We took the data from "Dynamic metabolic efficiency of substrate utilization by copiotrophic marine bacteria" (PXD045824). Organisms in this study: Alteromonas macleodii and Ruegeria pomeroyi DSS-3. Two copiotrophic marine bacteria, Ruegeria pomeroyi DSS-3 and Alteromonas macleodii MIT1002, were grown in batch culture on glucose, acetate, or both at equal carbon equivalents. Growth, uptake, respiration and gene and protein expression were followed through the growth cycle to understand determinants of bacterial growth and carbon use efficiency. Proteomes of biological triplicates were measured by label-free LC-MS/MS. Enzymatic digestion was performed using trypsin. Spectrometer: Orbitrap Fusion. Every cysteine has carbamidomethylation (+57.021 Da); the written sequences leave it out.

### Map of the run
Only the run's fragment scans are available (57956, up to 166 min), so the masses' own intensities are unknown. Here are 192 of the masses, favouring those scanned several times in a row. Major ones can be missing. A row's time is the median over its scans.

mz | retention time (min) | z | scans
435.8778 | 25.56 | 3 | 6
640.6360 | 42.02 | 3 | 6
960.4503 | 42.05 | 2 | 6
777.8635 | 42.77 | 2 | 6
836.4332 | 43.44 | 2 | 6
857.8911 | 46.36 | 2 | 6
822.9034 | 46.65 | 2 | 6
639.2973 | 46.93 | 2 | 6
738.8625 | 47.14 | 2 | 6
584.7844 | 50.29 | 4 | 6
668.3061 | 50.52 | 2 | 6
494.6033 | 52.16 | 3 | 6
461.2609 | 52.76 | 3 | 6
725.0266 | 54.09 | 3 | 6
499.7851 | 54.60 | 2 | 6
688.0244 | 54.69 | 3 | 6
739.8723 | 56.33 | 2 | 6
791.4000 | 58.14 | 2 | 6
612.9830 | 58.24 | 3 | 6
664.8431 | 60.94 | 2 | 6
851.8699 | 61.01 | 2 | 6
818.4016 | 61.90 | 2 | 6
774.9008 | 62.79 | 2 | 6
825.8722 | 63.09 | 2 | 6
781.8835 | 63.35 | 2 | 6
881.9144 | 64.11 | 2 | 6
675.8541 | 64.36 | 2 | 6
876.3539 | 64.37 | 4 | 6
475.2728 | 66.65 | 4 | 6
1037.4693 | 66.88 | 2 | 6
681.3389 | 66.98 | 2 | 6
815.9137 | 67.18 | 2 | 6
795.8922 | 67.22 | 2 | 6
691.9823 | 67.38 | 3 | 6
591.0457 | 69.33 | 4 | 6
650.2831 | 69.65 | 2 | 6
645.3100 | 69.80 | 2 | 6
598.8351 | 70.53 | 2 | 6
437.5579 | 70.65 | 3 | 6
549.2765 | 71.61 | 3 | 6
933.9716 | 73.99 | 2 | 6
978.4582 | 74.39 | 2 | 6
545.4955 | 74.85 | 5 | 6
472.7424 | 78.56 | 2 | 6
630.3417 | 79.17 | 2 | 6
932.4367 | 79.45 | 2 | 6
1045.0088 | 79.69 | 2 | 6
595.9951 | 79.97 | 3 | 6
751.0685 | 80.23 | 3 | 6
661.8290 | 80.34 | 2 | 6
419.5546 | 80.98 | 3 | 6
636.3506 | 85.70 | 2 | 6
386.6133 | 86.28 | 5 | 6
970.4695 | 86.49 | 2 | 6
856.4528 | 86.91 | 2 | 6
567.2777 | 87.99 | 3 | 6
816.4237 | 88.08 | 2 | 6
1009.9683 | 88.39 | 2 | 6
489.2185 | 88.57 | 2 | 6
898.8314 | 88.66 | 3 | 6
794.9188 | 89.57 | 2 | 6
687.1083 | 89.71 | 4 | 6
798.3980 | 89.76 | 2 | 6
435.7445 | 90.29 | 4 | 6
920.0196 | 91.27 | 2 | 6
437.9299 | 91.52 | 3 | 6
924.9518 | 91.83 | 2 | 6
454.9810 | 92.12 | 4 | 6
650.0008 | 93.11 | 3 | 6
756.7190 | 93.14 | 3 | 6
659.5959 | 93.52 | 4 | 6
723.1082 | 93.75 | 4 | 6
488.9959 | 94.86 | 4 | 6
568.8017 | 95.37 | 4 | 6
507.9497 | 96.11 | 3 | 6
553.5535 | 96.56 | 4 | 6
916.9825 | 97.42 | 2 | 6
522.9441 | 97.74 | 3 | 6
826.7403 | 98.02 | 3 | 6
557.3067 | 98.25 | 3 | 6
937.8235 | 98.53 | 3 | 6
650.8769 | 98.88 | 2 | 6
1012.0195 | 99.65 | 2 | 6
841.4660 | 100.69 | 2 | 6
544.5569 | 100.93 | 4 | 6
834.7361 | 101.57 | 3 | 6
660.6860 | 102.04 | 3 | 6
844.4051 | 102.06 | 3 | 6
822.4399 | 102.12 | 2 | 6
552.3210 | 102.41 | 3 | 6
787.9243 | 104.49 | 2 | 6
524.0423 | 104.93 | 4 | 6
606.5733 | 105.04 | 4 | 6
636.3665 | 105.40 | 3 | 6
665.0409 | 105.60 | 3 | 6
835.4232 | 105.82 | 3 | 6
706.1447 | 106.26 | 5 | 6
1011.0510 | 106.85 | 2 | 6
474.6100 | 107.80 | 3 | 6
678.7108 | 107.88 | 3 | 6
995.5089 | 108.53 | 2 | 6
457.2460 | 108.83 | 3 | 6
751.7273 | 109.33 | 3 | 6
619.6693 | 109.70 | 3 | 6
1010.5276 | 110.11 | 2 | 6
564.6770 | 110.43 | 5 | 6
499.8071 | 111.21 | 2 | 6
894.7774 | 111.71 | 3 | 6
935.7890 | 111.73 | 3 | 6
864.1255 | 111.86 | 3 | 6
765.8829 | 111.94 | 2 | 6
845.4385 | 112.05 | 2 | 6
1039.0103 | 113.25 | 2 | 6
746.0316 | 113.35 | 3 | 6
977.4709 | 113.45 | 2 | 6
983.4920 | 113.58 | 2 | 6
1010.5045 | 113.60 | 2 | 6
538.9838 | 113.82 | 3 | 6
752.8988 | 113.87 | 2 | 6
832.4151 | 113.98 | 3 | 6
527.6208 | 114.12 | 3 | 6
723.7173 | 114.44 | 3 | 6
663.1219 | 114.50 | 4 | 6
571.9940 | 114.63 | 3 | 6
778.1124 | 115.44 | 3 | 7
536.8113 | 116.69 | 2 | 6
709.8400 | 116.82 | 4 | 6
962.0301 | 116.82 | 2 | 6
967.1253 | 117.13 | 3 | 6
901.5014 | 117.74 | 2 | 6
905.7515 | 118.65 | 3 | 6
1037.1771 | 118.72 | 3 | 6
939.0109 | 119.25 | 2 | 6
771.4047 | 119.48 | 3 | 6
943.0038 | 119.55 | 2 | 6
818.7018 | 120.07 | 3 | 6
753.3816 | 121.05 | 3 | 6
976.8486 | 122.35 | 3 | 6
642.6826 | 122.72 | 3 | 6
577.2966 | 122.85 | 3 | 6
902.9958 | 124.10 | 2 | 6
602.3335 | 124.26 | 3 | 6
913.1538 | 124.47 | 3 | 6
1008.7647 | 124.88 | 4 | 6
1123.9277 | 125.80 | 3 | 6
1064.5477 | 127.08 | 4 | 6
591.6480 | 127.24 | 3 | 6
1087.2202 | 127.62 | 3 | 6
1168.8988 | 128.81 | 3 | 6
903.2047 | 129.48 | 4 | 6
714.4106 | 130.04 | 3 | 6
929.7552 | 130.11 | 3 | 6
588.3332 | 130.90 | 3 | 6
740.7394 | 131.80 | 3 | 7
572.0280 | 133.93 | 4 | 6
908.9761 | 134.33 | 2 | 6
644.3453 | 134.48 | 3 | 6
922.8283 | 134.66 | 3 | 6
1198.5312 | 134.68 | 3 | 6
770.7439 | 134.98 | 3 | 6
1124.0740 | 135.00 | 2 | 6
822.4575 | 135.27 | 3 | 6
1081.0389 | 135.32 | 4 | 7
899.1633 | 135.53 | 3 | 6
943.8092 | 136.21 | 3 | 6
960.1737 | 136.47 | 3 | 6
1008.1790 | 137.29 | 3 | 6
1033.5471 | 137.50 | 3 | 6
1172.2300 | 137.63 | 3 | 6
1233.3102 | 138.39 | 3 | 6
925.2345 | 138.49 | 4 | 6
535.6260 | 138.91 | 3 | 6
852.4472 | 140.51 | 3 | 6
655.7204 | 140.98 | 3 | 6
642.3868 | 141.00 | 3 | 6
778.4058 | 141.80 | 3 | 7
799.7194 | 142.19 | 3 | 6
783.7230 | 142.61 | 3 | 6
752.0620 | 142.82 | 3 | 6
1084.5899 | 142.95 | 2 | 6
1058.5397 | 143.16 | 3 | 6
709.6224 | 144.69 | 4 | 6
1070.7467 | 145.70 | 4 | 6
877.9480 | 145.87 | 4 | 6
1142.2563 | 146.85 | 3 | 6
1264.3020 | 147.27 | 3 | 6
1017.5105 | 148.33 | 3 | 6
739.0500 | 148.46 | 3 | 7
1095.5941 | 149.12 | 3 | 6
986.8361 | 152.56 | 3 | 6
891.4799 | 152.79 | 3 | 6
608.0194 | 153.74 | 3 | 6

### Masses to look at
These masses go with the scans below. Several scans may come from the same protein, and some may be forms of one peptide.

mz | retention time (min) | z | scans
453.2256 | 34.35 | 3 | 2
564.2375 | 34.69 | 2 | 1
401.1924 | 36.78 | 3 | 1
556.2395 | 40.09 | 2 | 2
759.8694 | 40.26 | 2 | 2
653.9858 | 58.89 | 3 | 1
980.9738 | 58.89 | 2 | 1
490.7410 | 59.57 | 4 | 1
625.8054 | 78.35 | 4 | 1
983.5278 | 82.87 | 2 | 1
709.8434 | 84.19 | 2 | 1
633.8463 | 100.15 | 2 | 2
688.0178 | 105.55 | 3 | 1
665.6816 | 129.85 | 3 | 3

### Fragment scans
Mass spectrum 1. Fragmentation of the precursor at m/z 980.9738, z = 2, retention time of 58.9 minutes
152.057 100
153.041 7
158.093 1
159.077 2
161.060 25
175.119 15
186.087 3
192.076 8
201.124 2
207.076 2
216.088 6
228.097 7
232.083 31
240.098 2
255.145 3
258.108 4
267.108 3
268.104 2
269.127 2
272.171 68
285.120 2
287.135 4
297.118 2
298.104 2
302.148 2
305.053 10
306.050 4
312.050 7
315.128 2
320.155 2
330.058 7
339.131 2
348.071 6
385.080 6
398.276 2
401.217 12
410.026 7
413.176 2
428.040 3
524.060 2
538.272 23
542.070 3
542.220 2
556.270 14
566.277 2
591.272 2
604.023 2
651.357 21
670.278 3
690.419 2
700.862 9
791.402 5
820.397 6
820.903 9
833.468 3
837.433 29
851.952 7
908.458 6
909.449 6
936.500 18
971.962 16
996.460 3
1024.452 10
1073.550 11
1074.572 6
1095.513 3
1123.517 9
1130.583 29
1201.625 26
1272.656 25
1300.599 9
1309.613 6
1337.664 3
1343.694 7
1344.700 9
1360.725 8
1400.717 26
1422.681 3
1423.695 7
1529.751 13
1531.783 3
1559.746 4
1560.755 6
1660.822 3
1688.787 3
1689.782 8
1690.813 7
Peak identities: y2 272.171, y9 1130.583, y6 837.433, y10 1201.625, y13 1400.717, y11 1272.656, y4 538.272, y5 651.357, y7 936.500, p-NH3++ 971.962, y1 175.119, y14 1529.751, y3 401.217, y8 1073.550, b12 1024.452, y13++ 700.862, y15-NH3++ 820.903, b13 1123.517, y12 isotope 1344.700, b17 isotope 1689.782, b15 isotope 1423.695, y12 1343.694, b3-H2O 228.097, b16 isotope 1560.755, y6-NH3 820.397, b14 1309.613, y17++ 908.458, b16 1559.746, int. QE 258.108, int. TGQ 287.135, int. HE 267.108, b17 1688.787, y2-NH3 255.145, b8-H2O 670.278, int. GQ 186.087, a13 1095.513, b15 1422.681, b4-H2O 285.120, int. GQE 315.128, b6-H2O 542.220, b5-H2O 413.176, int. GQE-H2O 297.118, int. TG 159.077, int. QE-H2O 240.098, y1-NH3 158.093
Leading candidate: GSTGQEGAAAGHVWLHEPR via the M+1 peak [99%]

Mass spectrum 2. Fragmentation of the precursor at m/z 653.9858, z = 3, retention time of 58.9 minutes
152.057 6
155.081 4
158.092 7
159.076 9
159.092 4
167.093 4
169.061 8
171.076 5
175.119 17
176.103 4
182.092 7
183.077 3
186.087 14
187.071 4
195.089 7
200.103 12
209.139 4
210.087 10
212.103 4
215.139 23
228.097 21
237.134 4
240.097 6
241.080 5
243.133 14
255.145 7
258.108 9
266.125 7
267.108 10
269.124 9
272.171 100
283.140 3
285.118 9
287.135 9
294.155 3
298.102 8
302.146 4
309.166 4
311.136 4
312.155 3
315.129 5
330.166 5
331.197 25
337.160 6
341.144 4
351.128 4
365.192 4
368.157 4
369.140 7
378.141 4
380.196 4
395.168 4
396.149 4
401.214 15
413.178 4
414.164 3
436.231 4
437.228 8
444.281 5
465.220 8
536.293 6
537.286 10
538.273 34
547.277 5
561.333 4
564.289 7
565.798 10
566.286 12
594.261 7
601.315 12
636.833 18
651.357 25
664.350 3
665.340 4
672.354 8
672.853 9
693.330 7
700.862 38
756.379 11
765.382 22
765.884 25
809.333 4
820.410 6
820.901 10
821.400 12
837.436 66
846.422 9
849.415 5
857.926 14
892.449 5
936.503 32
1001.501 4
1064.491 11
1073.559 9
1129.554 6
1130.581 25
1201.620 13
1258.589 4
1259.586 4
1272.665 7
Peak identities: y2 272.171, y6 837.436, y13++ 700.862, y4 538.273, y7 936.503, y9 1130.581, y5 651.357, y14++ isotope 765.884, y14++ 765.382, b3-H2O 228.097, y11++ 636.833, y1 175.119, y3 401.214, int. GQ 186.087, y16++ 857.926, y10 1201.620, y10++ 601.315, y15-NH3++ isotope 821.400, int. GAA 200.103, y14-H2O++ 756.379, y8++ 537.286, y15-NH3++ 820.901, int. HE 267.108, y9++ 565.798, b4-H2O 285.118, y8 1073.559, int. TGQ 287.135, int. QE 258.108, int. TG 159.076, int. TGQ-H2O 269.124, y12++ isotope 672.853, int. EG-H2O 169.061, y12++ 672.354, int. WLH 437.228, y2-NH3 255.145, int. GH 195.089, y1-NH3 158.092, y11 1272.665, int. AGH 266.125, int. AAGH 337.160, int. QE-H2O 240.097, y6-NH3 820.410, y16-NH3++ 849.415, int. GQE 315.129, int. EG 187.071, int. GH-CO 167.093, int. HV 237.134, int. AGHV 365.192, imm. W 159.092, int. HV-CO 209.139, b5-H2O 413.178, b5-NH3 414.164, int. GHV 294.155
Leading candidate: GSTGQEGAAAGHVWLHEPR [99%]

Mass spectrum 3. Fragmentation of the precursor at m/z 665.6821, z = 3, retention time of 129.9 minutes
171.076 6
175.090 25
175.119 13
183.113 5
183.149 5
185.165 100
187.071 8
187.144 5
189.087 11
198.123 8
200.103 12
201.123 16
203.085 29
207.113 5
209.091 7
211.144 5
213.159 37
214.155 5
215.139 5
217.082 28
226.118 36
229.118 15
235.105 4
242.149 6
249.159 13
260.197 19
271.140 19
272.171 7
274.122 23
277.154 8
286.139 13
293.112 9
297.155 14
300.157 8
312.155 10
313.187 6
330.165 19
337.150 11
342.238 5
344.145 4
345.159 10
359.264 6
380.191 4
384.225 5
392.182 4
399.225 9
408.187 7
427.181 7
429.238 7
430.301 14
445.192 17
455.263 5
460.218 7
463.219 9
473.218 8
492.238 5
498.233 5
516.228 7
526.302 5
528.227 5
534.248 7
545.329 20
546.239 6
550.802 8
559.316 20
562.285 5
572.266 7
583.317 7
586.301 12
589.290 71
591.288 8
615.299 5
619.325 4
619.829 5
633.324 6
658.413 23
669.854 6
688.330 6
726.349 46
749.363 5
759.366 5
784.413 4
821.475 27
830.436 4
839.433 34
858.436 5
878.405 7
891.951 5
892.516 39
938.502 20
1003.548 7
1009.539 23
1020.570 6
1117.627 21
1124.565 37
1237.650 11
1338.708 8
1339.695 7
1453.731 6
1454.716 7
Peak identities: y8 892.516, b2 203.085, y7 821.475, a2 175.090, b3 274.122, y6 658.413, y10 1117.627, y5 545.329, y10++ 559.316, int. AAQ 271.140, y2 260.197, int. PQA 297.155, y4 430.301, int. DAV 286.139, b6 586.301, b4 345.159, int. IDAV 399.225, int. AYID 463.219, int. IDA 300.157, y10-NH3++ 550.802, b5 473.218, y9-NH3 1003.548, int. PQAY 460.218, b8 878.405, int. AQL 313.187, y9 1020.570, y3 359.264, int. PQAYID 688.330, y3-NH3 342.238, b7 749.363, int. AAQL 384.225, int. YID 392.182
Leading candidate: AMAAQLYEPQAYIDAVLK [85%]; anything else [15%]

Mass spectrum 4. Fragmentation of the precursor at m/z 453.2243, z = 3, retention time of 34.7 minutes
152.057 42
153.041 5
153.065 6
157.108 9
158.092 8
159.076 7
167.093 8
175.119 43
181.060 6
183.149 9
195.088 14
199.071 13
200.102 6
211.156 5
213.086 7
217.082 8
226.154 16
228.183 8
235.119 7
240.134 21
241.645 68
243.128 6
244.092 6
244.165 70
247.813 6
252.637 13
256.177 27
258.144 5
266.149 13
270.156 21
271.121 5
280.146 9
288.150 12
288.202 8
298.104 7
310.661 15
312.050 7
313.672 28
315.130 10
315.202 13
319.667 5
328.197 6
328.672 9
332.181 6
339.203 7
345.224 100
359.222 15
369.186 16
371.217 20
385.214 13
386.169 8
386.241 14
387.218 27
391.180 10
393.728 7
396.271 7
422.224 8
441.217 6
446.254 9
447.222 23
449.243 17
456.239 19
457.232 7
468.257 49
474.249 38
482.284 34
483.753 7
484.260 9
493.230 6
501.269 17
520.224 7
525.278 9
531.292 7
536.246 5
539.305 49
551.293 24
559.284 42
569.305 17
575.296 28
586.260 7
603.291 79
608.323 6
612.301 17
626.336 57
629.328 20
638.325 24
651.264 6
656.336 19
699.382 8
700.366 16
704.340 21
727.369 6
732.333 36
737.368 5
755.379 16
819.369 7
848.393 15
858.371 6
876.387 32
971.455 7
Peak identities: y3 345.224, b5 603.291, y4++ 241.645, y6 626.336, y5 539.305, y1 175.119, b4 474.249, b6 732.333, y4 482.284, b8 876.387, y6++ 313.672, a5 575.296, b3 387.218, p-H2O+++ 447.222, a6 704.340, y5++ 270.156, b4-H2O 456.239, y7-H2O++ 369.186, y7 755.379, a3 359.222, a8 848.393, int. GH 195.088, int. SE-H2O 199.071, b2 288.150, a4 446.254, y1-H2O 157.108, int. SE 217.082, y2 288.202, int. GH-CO 167.093, y1-NH3 158.092, b5-NH3 586.260, b7 819.369, y9 971.455, b8-H2O 858.371, y6-H2O 608.323, y3-NH3 328.197, y7-H2O 737.368, b2-NH3 271.121
Leading candidate: RMVSEESGHGLR [99%]
Probable second peptide in the scan: RVPDTSAQDAAPK, charge 3, m/z 452.57; its peaks: y2 244.165, b2 256.177, y3 315.202, y4 386.241, b4 468.257, y5 501.269, b5 569.305, y6 629.328, b6 656.336, y7 700.366, b7 727.369

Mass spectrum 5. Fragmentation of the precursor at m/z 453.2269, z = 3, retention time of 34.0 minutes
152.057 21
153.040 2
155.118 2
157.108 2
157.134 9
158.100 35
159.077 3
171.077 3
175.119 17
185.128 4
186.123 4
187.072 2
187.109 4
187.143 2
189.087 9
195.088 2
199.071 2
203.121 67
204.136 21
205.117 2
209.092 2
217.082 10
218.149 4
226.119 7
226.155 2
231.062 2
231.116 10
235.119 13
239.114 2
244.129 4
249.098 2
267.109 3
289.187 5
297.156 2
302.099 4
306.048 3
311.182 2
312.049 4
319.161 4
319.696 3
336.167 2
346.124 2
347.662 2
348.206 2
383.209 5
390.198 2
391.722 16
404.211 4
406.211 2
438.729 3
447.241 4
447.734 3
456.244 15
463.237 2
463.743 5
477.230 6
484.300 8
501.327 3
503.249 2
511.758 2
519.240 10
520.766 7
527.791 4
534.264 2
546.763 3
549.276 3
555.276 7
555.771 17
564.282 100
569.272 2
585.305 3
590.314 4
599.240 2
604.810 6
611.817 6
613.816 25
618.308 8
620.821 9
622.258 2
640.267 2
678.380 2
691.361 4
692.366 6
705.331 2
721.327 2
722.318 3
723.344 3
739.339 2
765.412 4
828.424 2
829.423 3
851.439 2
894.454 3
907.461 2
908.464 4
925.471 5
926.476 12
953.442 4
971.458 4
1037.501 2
Peak identities: y10++ 564.282, a2 203.121, y11++ 613.816, y1 175.119, y10-NH3++ 555.771, y7++ 391.722, y8++ 456.244, int. SE 217.082, b2 231.116, int. SE-CO 189.087, y4-NH3 484.300, y10-H2O++ 555.276, y9++ 520.766, y11-H2O++ 604.810, y7-NH3++ 383.209, y7-NH3 765.412, int. VS 187.109, y8-H2O++ 447.241, y8-NH3 894.454, y8-NH3++ 447.734, y4 501.327, y5++ 319.696, y6-NH3 678.380, y5-NH3++ 311.182, y9-H2O++ 511.758, int. GH 195.088, int. SE-H2O 199.071, y6++ 348.206, int. SEE 346.124, y1-H2O 157.108
Leading candidate: MVSEESGHGLRR [99%]

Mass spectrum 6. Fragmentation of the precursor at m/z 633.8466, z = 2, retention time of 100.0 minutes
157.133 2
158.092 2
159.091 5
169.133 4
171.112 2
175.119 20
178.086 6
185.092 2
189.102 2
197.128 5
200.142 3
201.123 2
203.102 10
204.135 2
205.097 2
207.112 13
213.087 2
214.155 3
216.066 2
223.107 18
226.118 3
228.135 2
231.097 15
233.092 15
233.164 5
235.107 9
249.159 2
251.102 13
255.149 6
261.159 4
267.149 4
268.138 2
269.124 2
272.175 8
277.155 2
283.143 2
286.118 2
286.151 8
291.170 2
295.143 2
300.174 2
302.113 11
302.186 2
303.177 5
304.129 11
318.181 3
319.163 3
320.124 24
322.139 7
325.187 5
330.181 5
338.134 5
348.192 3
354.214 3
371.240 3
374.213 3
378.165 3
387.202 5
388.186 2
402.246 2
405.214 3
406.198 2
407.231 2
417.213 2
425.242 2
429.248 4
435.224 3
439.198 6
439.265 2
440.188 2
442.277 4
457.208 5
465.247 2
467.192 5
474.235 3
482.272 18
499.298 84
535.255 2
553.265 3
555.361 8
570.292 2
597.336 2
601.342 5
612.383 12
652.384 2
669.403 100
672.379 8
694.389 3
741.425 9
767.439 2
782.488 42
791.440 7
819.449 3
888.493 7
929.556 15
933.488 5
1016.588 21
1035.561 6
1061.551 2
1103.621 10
Peak identities: y6 669.403, y4 499.298, y7 782.488, b3-H2O 320.124, y9 1016.588, y1 175.119, y4-NH3 482.272, a2 223.107, b2-H2O 233.092, y8 929.556, b2 251.102, int. SF-CO 207.112, y5 612.383, int. SSF-H2O 304.129, y10 1103.621, int. SF 235.107, y2-NH3 286.151, int. SSF 322.139, int. PVQ 325.187, y2 303.177, int. PV 197.128, int. SFL-H2O 330.181, b3 338.134, int. FL-CO 233.164, b4-H2O 467.192, int. FL 261.159, int. PV-CO 169.133, int. SFLG 405.214, int. FLG 318.181, int. SSFL 435.224, int. SFL 348.192, y1-NH3 158.092, int. LG 171.112, int. VQ 228.135, y3 402.246
Leading candidate: YSSFLGIPVQR [99%]

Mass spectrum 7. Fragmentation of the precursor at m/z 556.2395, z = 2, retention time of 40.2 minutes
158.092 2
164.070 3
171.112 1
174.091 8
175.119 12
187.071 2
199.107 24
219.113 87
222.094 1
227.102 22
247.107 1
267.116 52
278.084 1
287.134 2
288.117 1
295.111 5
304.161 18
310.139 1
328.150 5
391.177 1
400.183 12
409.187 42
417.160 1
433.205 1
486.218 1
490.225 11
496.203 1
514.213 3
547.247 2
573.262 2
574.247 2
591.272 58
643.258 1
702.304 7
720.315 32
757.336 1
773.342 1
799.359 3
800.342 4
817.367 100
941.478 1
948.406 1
Peak identities: y7 817.367, y5 591.272, a2 267.116, y7++ 409.187, y6 720.315, int. PE-CO 199.107, int. PE 227.102, y2 304.161, y7-H2O++ 400.183, y1 175.119, y4 490.225, y6-H2O 702.304, int. PET 328.150, b2 295.111, y7-NH3 800.342, y7-H2O 799.359, int. PETGE 514.213, y5-NH3 574.247, y2-NH3 287.134, y5-H2O 573.262, y1-NH3 158.092, int. GE 187.071, int. ETG 288.117, int. ETGE 417.160, y3 433.205, int. PETGEE 643.258, y8 948.406, int. PET-H2O 310.139
Leading candidate: YMPETGEER [99%]

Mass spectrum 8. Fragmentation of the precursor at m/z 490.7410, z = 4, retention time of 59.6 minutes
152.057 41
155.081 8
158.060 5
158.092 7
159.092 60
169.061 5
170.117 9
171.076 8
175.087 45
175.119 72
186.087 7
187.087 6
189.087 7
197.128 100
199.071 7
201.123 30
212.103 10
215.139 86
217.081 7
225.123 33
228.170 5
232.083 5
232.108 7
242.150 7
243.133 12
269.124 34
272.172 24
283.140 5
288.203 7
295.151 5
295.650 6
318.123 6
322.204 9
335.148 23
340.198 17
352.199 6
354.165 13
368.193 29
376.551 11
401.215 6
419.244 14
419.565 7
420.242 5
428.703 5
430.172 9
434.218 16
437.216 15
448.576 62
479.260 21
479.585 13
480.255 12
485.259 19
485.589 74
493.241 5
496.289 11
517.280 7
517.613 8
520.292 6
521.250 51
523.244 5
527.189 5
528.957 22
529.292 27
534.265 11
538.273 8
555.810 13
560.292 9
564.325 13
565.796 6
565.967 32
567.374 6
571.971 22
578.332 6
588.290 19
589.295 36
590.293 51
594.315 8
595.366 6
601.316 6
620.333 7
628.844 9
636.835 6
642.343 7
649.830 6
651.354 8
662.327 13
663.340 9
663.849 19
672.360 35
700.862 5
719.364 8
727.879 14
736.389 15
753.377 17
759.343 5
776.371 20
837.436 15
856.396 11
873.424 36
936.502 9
Same neutral mass as scan 2, in a different charge state. Recurring here: that scan's y4, y5, y6, y7, y9++, y10++, y11++ and y13++.
Peak identities: y1 175.119, imm. W 159.092, y4-NH3 521.250, y2 272.172, y6 837.436, y7 936.502, y12-H2O++ 663.340, y4 538.273, y5 651.354, y1-NH3 158.092, y3 401.215, y9++ 565.796, y11++ 636.835, y10++ 601.316, y13++ 700.862
Leading candidate: GSTGQEGAAAGHVWLHEPR [99%]

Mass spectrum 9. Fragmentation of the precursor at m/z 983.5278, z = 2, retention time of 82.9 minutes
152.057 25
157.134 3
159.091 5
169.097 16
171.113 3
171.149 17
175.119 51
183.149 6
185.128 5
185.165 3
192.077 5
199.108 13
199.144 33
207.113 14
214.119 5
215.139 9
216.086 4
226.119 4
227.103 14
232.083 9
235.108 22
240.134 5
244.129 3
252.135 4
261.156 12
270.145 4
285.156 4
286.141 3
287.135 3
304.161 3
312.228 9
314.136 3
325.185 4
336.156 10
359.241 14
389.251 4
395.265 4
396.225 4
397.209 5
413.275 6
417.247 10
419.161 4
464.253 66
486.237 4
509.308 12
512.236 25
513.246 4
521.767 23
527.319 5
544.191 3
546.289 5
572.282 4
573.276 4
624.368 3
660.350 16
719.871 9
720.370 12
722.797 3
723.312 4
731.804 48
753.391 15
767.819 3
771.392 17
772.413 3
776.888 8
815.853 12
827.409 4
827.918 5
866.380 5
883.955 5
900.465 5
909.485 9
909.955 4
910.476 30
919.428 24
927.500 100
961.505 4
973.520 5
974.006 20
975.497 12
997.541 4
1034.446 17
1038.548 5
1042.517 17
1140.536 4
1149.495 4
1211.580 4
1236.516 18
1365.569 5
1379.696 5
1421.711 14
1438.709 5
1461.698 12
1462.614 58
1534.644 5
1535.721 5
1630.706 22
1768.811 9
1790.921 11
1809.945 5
Peak identities: y7 927.500, y1 175.119, b2 199.144, y7-NH3 910.476, int. PIADD 512.236, y8++ 521.767, a2 171.149, int. PQRELE 753.391, y12-NH3 1421.711, y12++ isotope 720.370, b5-H2O 509.308, b16 1790.921, y3 417.247, b3 312.228, y12++ 719.871, y7-H2O 909.485, y13++ 776.888, b4 413.275, int. PIAD 397.209, y4 546.289, b10 1038.548, y15++ 883.955, y14++ isotope 827.918, b5 527.319, b4-H2O 395.265, int. NPI 325.185, int. NPIA 396.225, y14++ 827.409, y9-NH3 1140.536, y2-NH3 287.135, b6 624.368, y2 304.161
Leading candidate: VVITNPIADDPQRELER via the M+1 peak [99%]

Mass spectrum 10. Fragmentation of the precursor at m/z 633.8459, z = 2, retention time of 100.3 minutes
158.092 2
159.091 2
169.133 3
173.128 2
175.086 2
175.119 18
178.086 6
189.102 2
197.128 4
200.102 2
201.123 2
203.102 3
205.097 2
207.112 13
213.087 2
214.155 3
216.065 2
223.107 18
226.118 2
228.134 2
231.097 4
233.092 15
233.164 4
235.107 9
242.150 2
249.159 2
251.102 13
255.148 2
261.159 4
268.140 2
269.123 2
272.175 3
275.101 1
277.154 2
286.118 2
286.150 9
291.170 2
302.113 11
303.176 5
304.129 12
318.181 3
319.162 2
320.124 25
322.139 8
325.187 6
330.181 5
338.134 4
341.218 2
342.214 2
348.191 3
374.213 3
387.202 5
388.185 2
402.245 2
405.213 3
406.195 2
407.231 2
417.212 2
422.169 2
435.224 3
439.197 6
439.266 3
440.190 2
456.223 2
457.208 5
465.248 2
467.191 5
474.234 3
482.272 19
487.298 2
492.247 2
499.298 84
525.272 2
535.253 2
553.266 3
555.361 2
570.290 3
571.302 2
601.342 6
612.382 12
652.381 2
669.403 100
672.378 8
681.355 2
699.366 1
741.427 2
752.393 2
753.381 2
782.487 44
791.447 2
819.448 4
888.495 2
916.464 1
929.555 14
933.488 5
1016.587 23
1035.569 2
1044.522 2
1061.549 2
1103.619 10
Same precursor as scan 6 and at about the same time. Recurring here: that scan's y3, y4, y5, y6, y7, y8, y9 and y10.
Peak identities: y6 669.403, y4 499.298, y7 782.487, b3-H2O 320.124, y9 1016.587, y4-NH3 482.272, a2 223.107, y1 175.119, b2-H2O 233.092, y8 929.555, b2 251.102, int. SF-CO 207.112, y5 612.382, int. SSF-H2O 304.129, y10 1103.619, int. SF 235.107, y2-NH3 286.150, int. SSF 322.139, int. PVQ 325.187, int. SFL-H2O 330.181, y2 303.176, b4-H2O 467.191, int. FL-CO 233.164, int. PV 197.128, int. FL 261.159, b3 338.134, int. SFLG 405.213, int. PV-CO 169.133, int. FLG 318.181, int. SSFL 435.224, int. SFL 348.191, y3 402.245, y1-NH3 158.092, int. VQ 228.134, y6-NH3 652.381
Leading candidate: YSSFLGIPVQR [99%]

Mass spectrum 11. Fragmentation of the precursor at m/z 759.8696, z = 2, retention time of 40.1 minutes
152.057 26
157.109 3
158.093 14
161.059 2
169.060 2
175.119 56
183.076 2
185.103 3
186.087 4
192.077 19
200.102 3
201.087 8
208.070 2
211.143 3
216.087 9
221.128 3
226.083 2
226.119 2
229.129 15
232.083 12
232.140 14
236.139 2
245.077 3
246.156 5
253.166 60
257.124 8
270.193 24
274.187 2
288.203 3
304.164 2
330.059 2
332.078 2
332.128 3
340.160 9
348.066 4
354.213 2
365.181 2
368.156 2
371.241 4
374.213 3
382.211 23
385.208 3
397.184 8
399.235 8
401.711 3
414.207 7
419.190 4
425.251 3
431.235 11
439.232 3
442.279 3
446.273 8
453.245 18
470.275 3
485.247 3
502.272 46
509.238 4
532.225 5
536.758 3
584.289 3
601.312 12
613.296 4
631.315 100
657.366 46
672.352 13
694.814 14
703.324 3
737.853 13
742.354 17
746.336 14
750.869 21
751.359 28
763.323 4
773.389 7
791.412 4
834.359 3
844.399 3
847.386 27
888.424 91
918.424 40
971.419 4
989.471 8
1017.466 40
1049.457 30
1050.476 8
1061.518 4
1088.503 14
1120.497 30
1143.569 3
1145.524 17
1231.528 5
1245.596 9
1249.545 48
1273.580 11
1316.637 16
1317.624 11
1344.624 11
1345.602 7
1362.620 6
Peak identities: y6 631.315, b8 888.424, b2-NH3 253.166, y1 175.119, y12 1249.545, y5 502.272, y9 918.424, b9 1017.466, y11 1120.497, y10 1049.457, p-NH3++ 751.359, y8 847.386, b2 270.193, b3-NH3 382.211, p-H2O++ 750.869, b4-NH3 453.245, b11 1145.524, y2-NH3 229.129, y13-NH3++ 694.814, y1-NH3 158.093, y7 746.336, b10 1088.503, b6 672.352, b5 601.312, b13 1344.624, b12 1273.580, y4 431.235, int. EA 201.087, b3 399.235, a9 989.471, int. AGQ 257.124, b7 773.389, y4-NH3 414.207, y2 246.156, y12-H2O 1231.528, a3 371.241, b9++ 509.238, int. GQ 186.087, int. QA 200.102, b4 470.275, a4 442.279, y13++ 703.324, y1-H2O 157.109, b5-NH3 584.289, y3 374.213, int. EAM 332.128, int. DE 245.077, y5-NH3 485.247, int. EA-H2O 183.076
Leading candidate: LREAMATDEAGQAR [99%]

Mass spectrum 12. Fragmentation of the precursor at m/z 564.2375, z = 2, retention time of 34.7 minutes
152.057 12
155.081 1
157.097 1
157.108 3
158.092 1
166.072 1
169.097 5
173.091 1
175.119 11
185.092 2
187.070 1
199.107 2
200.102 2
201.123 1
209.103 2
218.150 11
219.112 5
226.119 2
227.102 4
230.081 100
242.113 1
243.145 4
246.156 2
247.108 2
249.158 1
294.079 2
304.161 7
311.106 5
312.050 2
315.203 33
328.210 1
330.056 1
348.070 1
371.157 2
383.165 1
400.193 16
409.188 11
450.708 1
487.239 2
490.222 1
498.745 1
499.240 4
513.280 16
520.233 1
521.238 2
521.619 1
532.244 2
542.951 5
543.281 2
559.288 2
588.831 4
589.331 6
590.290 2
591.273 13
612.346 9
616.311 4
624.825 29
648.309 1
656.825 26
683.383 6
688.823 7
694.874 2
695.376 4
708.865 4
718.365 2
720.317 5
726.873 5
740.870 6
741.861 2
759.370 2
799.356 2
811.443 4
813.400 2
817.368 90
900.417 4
Compared with scan 7, the neutral mass is about 16.00 Da heavier. The peaks in common include scan 7's y1, y2, y4, y5, y6, y7 and y7++. Moved by the same mass: scan 7's b2 to 311.106.
Peak identities: y7 817.368, y5 591.273, y1 175.119, y7++ 409.188, y2 304.161, b2 311.106, y6 720.317, y1-H2O 157.108, b2-CH4SO 247.108, y7-H2O 799.356, y1-NH3 158.092, y4 490.222
Leading candidate: YM(ox)PETGEER [99%]
Probable second peptide in the scan: RQDIVAQM(ox)M(ox)RDPAK, charge 3, m/z 564.28; its peaks: y2 218.150, y3 315.203, b3 400.193, b4 513.280, b5 612.346, b6 683.383, b7 811.443

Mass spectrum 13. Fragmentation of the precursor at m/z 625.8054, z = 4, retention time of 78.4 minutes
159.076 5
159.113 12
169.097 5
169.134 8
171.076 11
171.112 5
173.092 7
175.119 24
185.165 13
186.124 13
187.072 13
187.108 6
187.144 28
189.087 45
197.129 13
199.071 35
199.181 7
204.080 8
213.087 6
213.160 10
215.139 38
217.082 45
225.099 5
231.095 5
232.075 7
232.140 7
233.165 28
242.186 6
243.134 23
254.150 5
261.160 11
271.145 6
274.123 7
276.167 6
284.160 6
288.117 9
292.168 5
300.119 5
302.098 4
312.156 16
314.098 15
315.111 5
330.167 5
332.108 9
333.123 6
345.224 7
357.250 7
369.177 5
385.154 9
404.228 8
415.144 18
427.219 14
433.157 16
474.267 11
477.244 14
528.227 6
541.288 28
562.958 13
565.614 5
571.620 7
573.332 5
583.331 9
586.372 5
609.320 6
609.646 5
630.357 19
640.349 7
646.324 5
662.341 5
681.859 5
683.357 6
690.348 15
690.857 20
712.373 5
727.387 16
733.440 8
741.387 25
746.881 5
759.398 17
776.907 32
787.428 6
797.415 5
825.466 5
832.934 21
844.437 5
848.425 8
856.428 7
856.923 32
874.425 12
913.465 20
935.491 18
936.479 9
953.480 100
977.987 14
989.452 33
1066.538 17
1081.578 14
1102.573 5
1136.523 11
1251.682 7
Peak identities: y8 953.480, a2 189.087, b2 217.082, int. TL 215.139, b2-H2O 199.071, y15++ 856.923, y14++ 776.907, y4 541.288, int. TL-CO 187.144, y13++ 741.387, y1 175.119, y6+++ 243.134, y16++ 913.465, b4-H2O 415.144, b4 433.157, int. DTL-H2O 312.156, y6 727.387, b3-H2O 314.098, y17++ 977.987, y8++ 477.244, y9 1081.578, int. TL-H2O 197.129, int. EG 187.072, int. SV-CO 159.113, b3 332.108, int. TEG 288.117, y3 404.228, int. CA-CO 204.080, y15+++ 571.620, int. LC 274.123, y11 1251.682, int. CA 232.075, y7 856.428, int. AT 173.092, y5 640.349, y2 276.167, b5-H2O 528.227, int. CAT 333.123, int. SV 187.108, int. LK 242.186, y4++ 271.145, int. GL 171.112, int. DTL 330.167, y12-H2O++ 681.859, int. CAT-H2O 315.111, int. SV-H2O 169.097, int. EG-CO 159.076
Leading candidate: DTDTLELCATEGLKPESVHQTR [99%]

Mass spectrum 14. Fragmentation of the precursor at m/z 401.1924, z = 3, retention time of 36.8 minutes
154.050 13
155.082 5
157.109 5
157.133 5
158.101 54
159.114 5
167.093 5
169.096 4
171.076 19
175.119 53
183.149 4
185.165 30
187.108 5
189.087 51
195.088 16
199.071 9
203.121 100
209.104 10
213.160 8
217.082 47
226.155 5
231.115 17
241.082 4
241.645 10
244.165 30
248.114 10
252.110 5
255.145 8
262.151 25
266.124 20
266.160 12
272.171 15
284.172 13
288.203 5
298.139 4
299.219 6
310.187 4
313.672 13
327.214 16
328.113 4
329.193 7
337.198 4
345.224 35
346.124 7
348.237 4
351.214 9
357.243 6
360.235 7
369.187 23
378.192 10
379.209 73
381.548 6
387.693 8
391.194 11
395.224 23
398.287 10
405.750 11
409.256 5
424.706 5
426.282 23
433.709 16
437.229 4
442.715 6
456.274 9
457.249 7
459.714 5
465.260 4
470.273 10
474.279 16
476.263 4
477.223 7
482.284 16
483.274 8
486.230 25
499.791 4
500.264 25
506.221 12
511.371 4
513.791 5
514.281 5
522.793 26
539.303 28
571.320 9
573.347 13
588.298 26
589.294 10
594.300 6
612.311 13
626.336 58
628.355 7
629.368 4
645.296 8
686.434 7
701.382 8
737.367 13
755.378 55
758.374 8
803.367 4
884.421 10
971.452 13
Relative to scan 4, the neutral mass is about 156.10 Da lighter. The peaks in common include scan 4's y3, y4, y4++, y5, y6, y6++, y7 and y9. Shifted by that mass: scan 4's b3 to 231.115 (b2 here).
Peak identities: a2 203.121, y6 626.336, y7 755.378, y1 175.119, y3 345.224, y5 539.303, y9++ 486.230, y7-H2O++ 369.187, b2 231.115, y3-H2O 327.214, y4 482.284, y8-H2O++ 433.709, y6++ 313.672, y9 971.452, y7-H2O 737.367, y7++ 378.192, y4++ 241.645, y8 884.421, int. SEE 346.124, y9-H2O++ 477.223, y8++ 442.715, y2 288.203, int. GHG 252.110, y1-H2O 157.109, y4-NH3 465.260, int. SEE-H2O 328.113
Leading candidate: MVSEESGHGLR [99%]

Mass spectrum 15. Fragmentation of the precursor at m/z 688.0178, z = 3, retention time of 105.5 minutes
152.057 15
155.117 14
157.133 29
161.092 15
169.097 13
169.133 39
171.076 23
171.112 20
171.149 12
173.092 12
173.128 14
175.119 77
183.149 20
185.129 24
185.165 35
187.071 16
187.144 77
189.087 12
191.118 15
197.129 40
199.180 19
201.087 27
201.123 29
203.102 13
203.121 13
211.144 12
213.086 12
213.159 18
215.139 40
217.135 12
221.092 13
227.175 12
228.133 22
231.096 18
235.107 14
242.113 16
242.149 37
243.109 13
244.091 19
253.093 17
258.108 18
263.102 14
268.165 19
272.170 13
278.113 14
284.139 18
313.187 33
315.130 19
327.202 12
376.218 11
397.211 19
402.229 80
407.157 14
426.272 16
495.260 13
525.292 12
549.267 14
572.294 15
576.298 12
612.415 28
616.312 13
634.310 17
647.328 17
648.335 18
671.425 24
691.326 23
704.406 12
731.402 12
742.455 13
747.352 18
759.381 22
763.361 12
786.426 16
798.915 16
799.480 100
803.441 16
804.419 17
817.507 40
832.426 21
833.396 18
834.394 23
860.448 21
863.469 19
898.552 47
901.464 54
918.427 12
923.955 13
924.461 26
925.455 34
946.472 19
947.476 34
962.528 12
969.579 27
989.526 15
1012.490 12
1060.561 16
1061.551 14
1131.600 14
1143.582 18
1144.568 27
Peak identities: y6++ 402.229, y1 175.119, a2 187.144, y7-NH3 901.464, b2 215.139, b2-H2O 197.129, y15++ isotope 924.461, y12++ 759.381, b10 1143.582, y10++ 634.310, y6 803.441, y6-NH3 786.426, b10++ 572.294, y8 989.526, y15++ 923.955, y8++ 495.260
Leading candidate: TLTLDHIYDADPDRLFR via the M+1 peak [65%]; anything else [35%]

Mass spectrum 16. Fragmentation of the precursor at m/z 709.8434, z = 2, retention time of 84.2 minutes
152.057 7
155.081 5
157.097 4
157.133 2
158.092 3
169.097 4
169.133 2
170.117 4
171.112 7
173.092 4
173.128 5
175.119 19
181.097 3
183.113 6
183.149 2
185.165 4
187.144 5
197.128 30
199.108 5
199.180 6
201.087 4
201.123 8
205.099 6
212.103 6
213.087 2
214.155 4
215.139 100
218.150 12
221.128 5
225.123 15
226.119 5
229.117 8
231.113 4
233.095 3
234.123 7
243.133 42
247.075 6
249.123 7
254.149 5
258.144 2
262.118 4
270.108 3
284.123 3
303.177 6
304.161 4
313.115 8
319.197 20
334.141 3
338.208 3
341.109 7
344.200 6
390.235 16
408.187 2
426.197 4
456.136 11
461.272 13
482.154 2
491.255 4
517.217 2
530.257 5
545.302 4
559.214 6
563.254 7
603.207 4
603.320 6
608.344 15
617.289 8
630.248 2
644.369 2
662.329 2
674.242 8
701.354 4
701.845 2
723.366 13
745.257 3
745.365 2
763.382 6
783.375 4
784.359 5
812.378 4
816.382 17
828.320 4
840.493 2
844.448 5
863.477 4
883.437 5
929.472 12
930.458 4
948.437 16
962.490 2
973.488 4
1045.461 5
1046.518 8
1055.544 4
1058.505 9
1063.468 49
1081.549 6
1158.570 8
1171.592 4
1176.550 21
Peak identities: no ion series assigned
Leading candidate: no peptide assigned

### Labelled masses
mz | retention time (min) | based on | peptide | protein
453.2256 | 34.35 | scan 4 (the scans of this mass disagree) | RMVSEESGHGLR | Polyketide cyclase (V5UZ30)
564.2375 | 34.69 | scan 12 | YM(ox)PETGEER | phosphoenolpyruvate--protein phosphotransferase (Q5LP18)
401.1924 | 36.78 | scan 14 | MVSEESGHGLR | Polyketide cyclase (V5UZ30)
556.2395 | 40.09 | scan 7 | YMPETGEER | phosphoenolpyruvate--protein phosphotransferase (Q5LP18)
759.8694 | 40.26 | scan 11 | LREAMATDEAGQAR | phosphoenolpyruvate--protein phosphotransferase (Q5LP18)
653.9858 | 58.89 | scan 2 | GSTGQEGAAAGHVWLHEPR | phosphoenolpyruvate--protein phosphotransferase (Q5LP18)
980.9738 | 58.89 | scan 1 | GSTGQEGAAAGHVWLHEPR via the M+1 peak | phosphoenolpyruvate--protein phosphotransferase (Q5LP18)
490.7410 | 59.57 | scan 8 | GSTGQEGAAAGHVWLHEPR | phosphoenolpyruvate--protein phosphotransferase (Q5LP18)
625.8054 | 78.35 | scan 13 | DTDTLELCATEGLKPESVHQTR | phosphoenolpyruvate--protein phosphotransferase (Q5LP18)
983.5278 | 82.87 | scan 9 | VVITNPIADDPQRELER via the M+1 peak | phosphoenolpyruvate--protein phosphotransferase (Q5LP18)
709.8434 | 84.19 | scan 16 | unknown | -
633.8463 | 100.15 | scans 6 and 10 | YSSFLGIPVQR | phosphoenolpyruvate--protein phosphotransferase (Q5LP18)
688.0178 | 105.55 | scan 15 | TLTLDHIYDADPDRLFR via the M+1 peak (uncertain) | Polyketide cyclase (V5UZ30), if the peptide is right
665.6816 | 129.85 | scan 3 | AMAAQLYEPQAYIDAVLK | phaD

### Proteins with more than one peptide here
- Scans 1, 2, 6, 7, 8, 9, 10, 11, 12 and 13: 6 peptides of phosphoenolpyruvate--protein phosphotransferase (SPO3034, Q5LP18). These scans cover residues 16-29, 53-74, 105-124 and 185-220 of its 747 residues.
- Scans 4, 5 and 14: 3 peptides of Polyketide cyclase (SPO2652a, V5UZ30). These scans cover residues 109-121 of its 175 residues. Scan 15 may belong here too.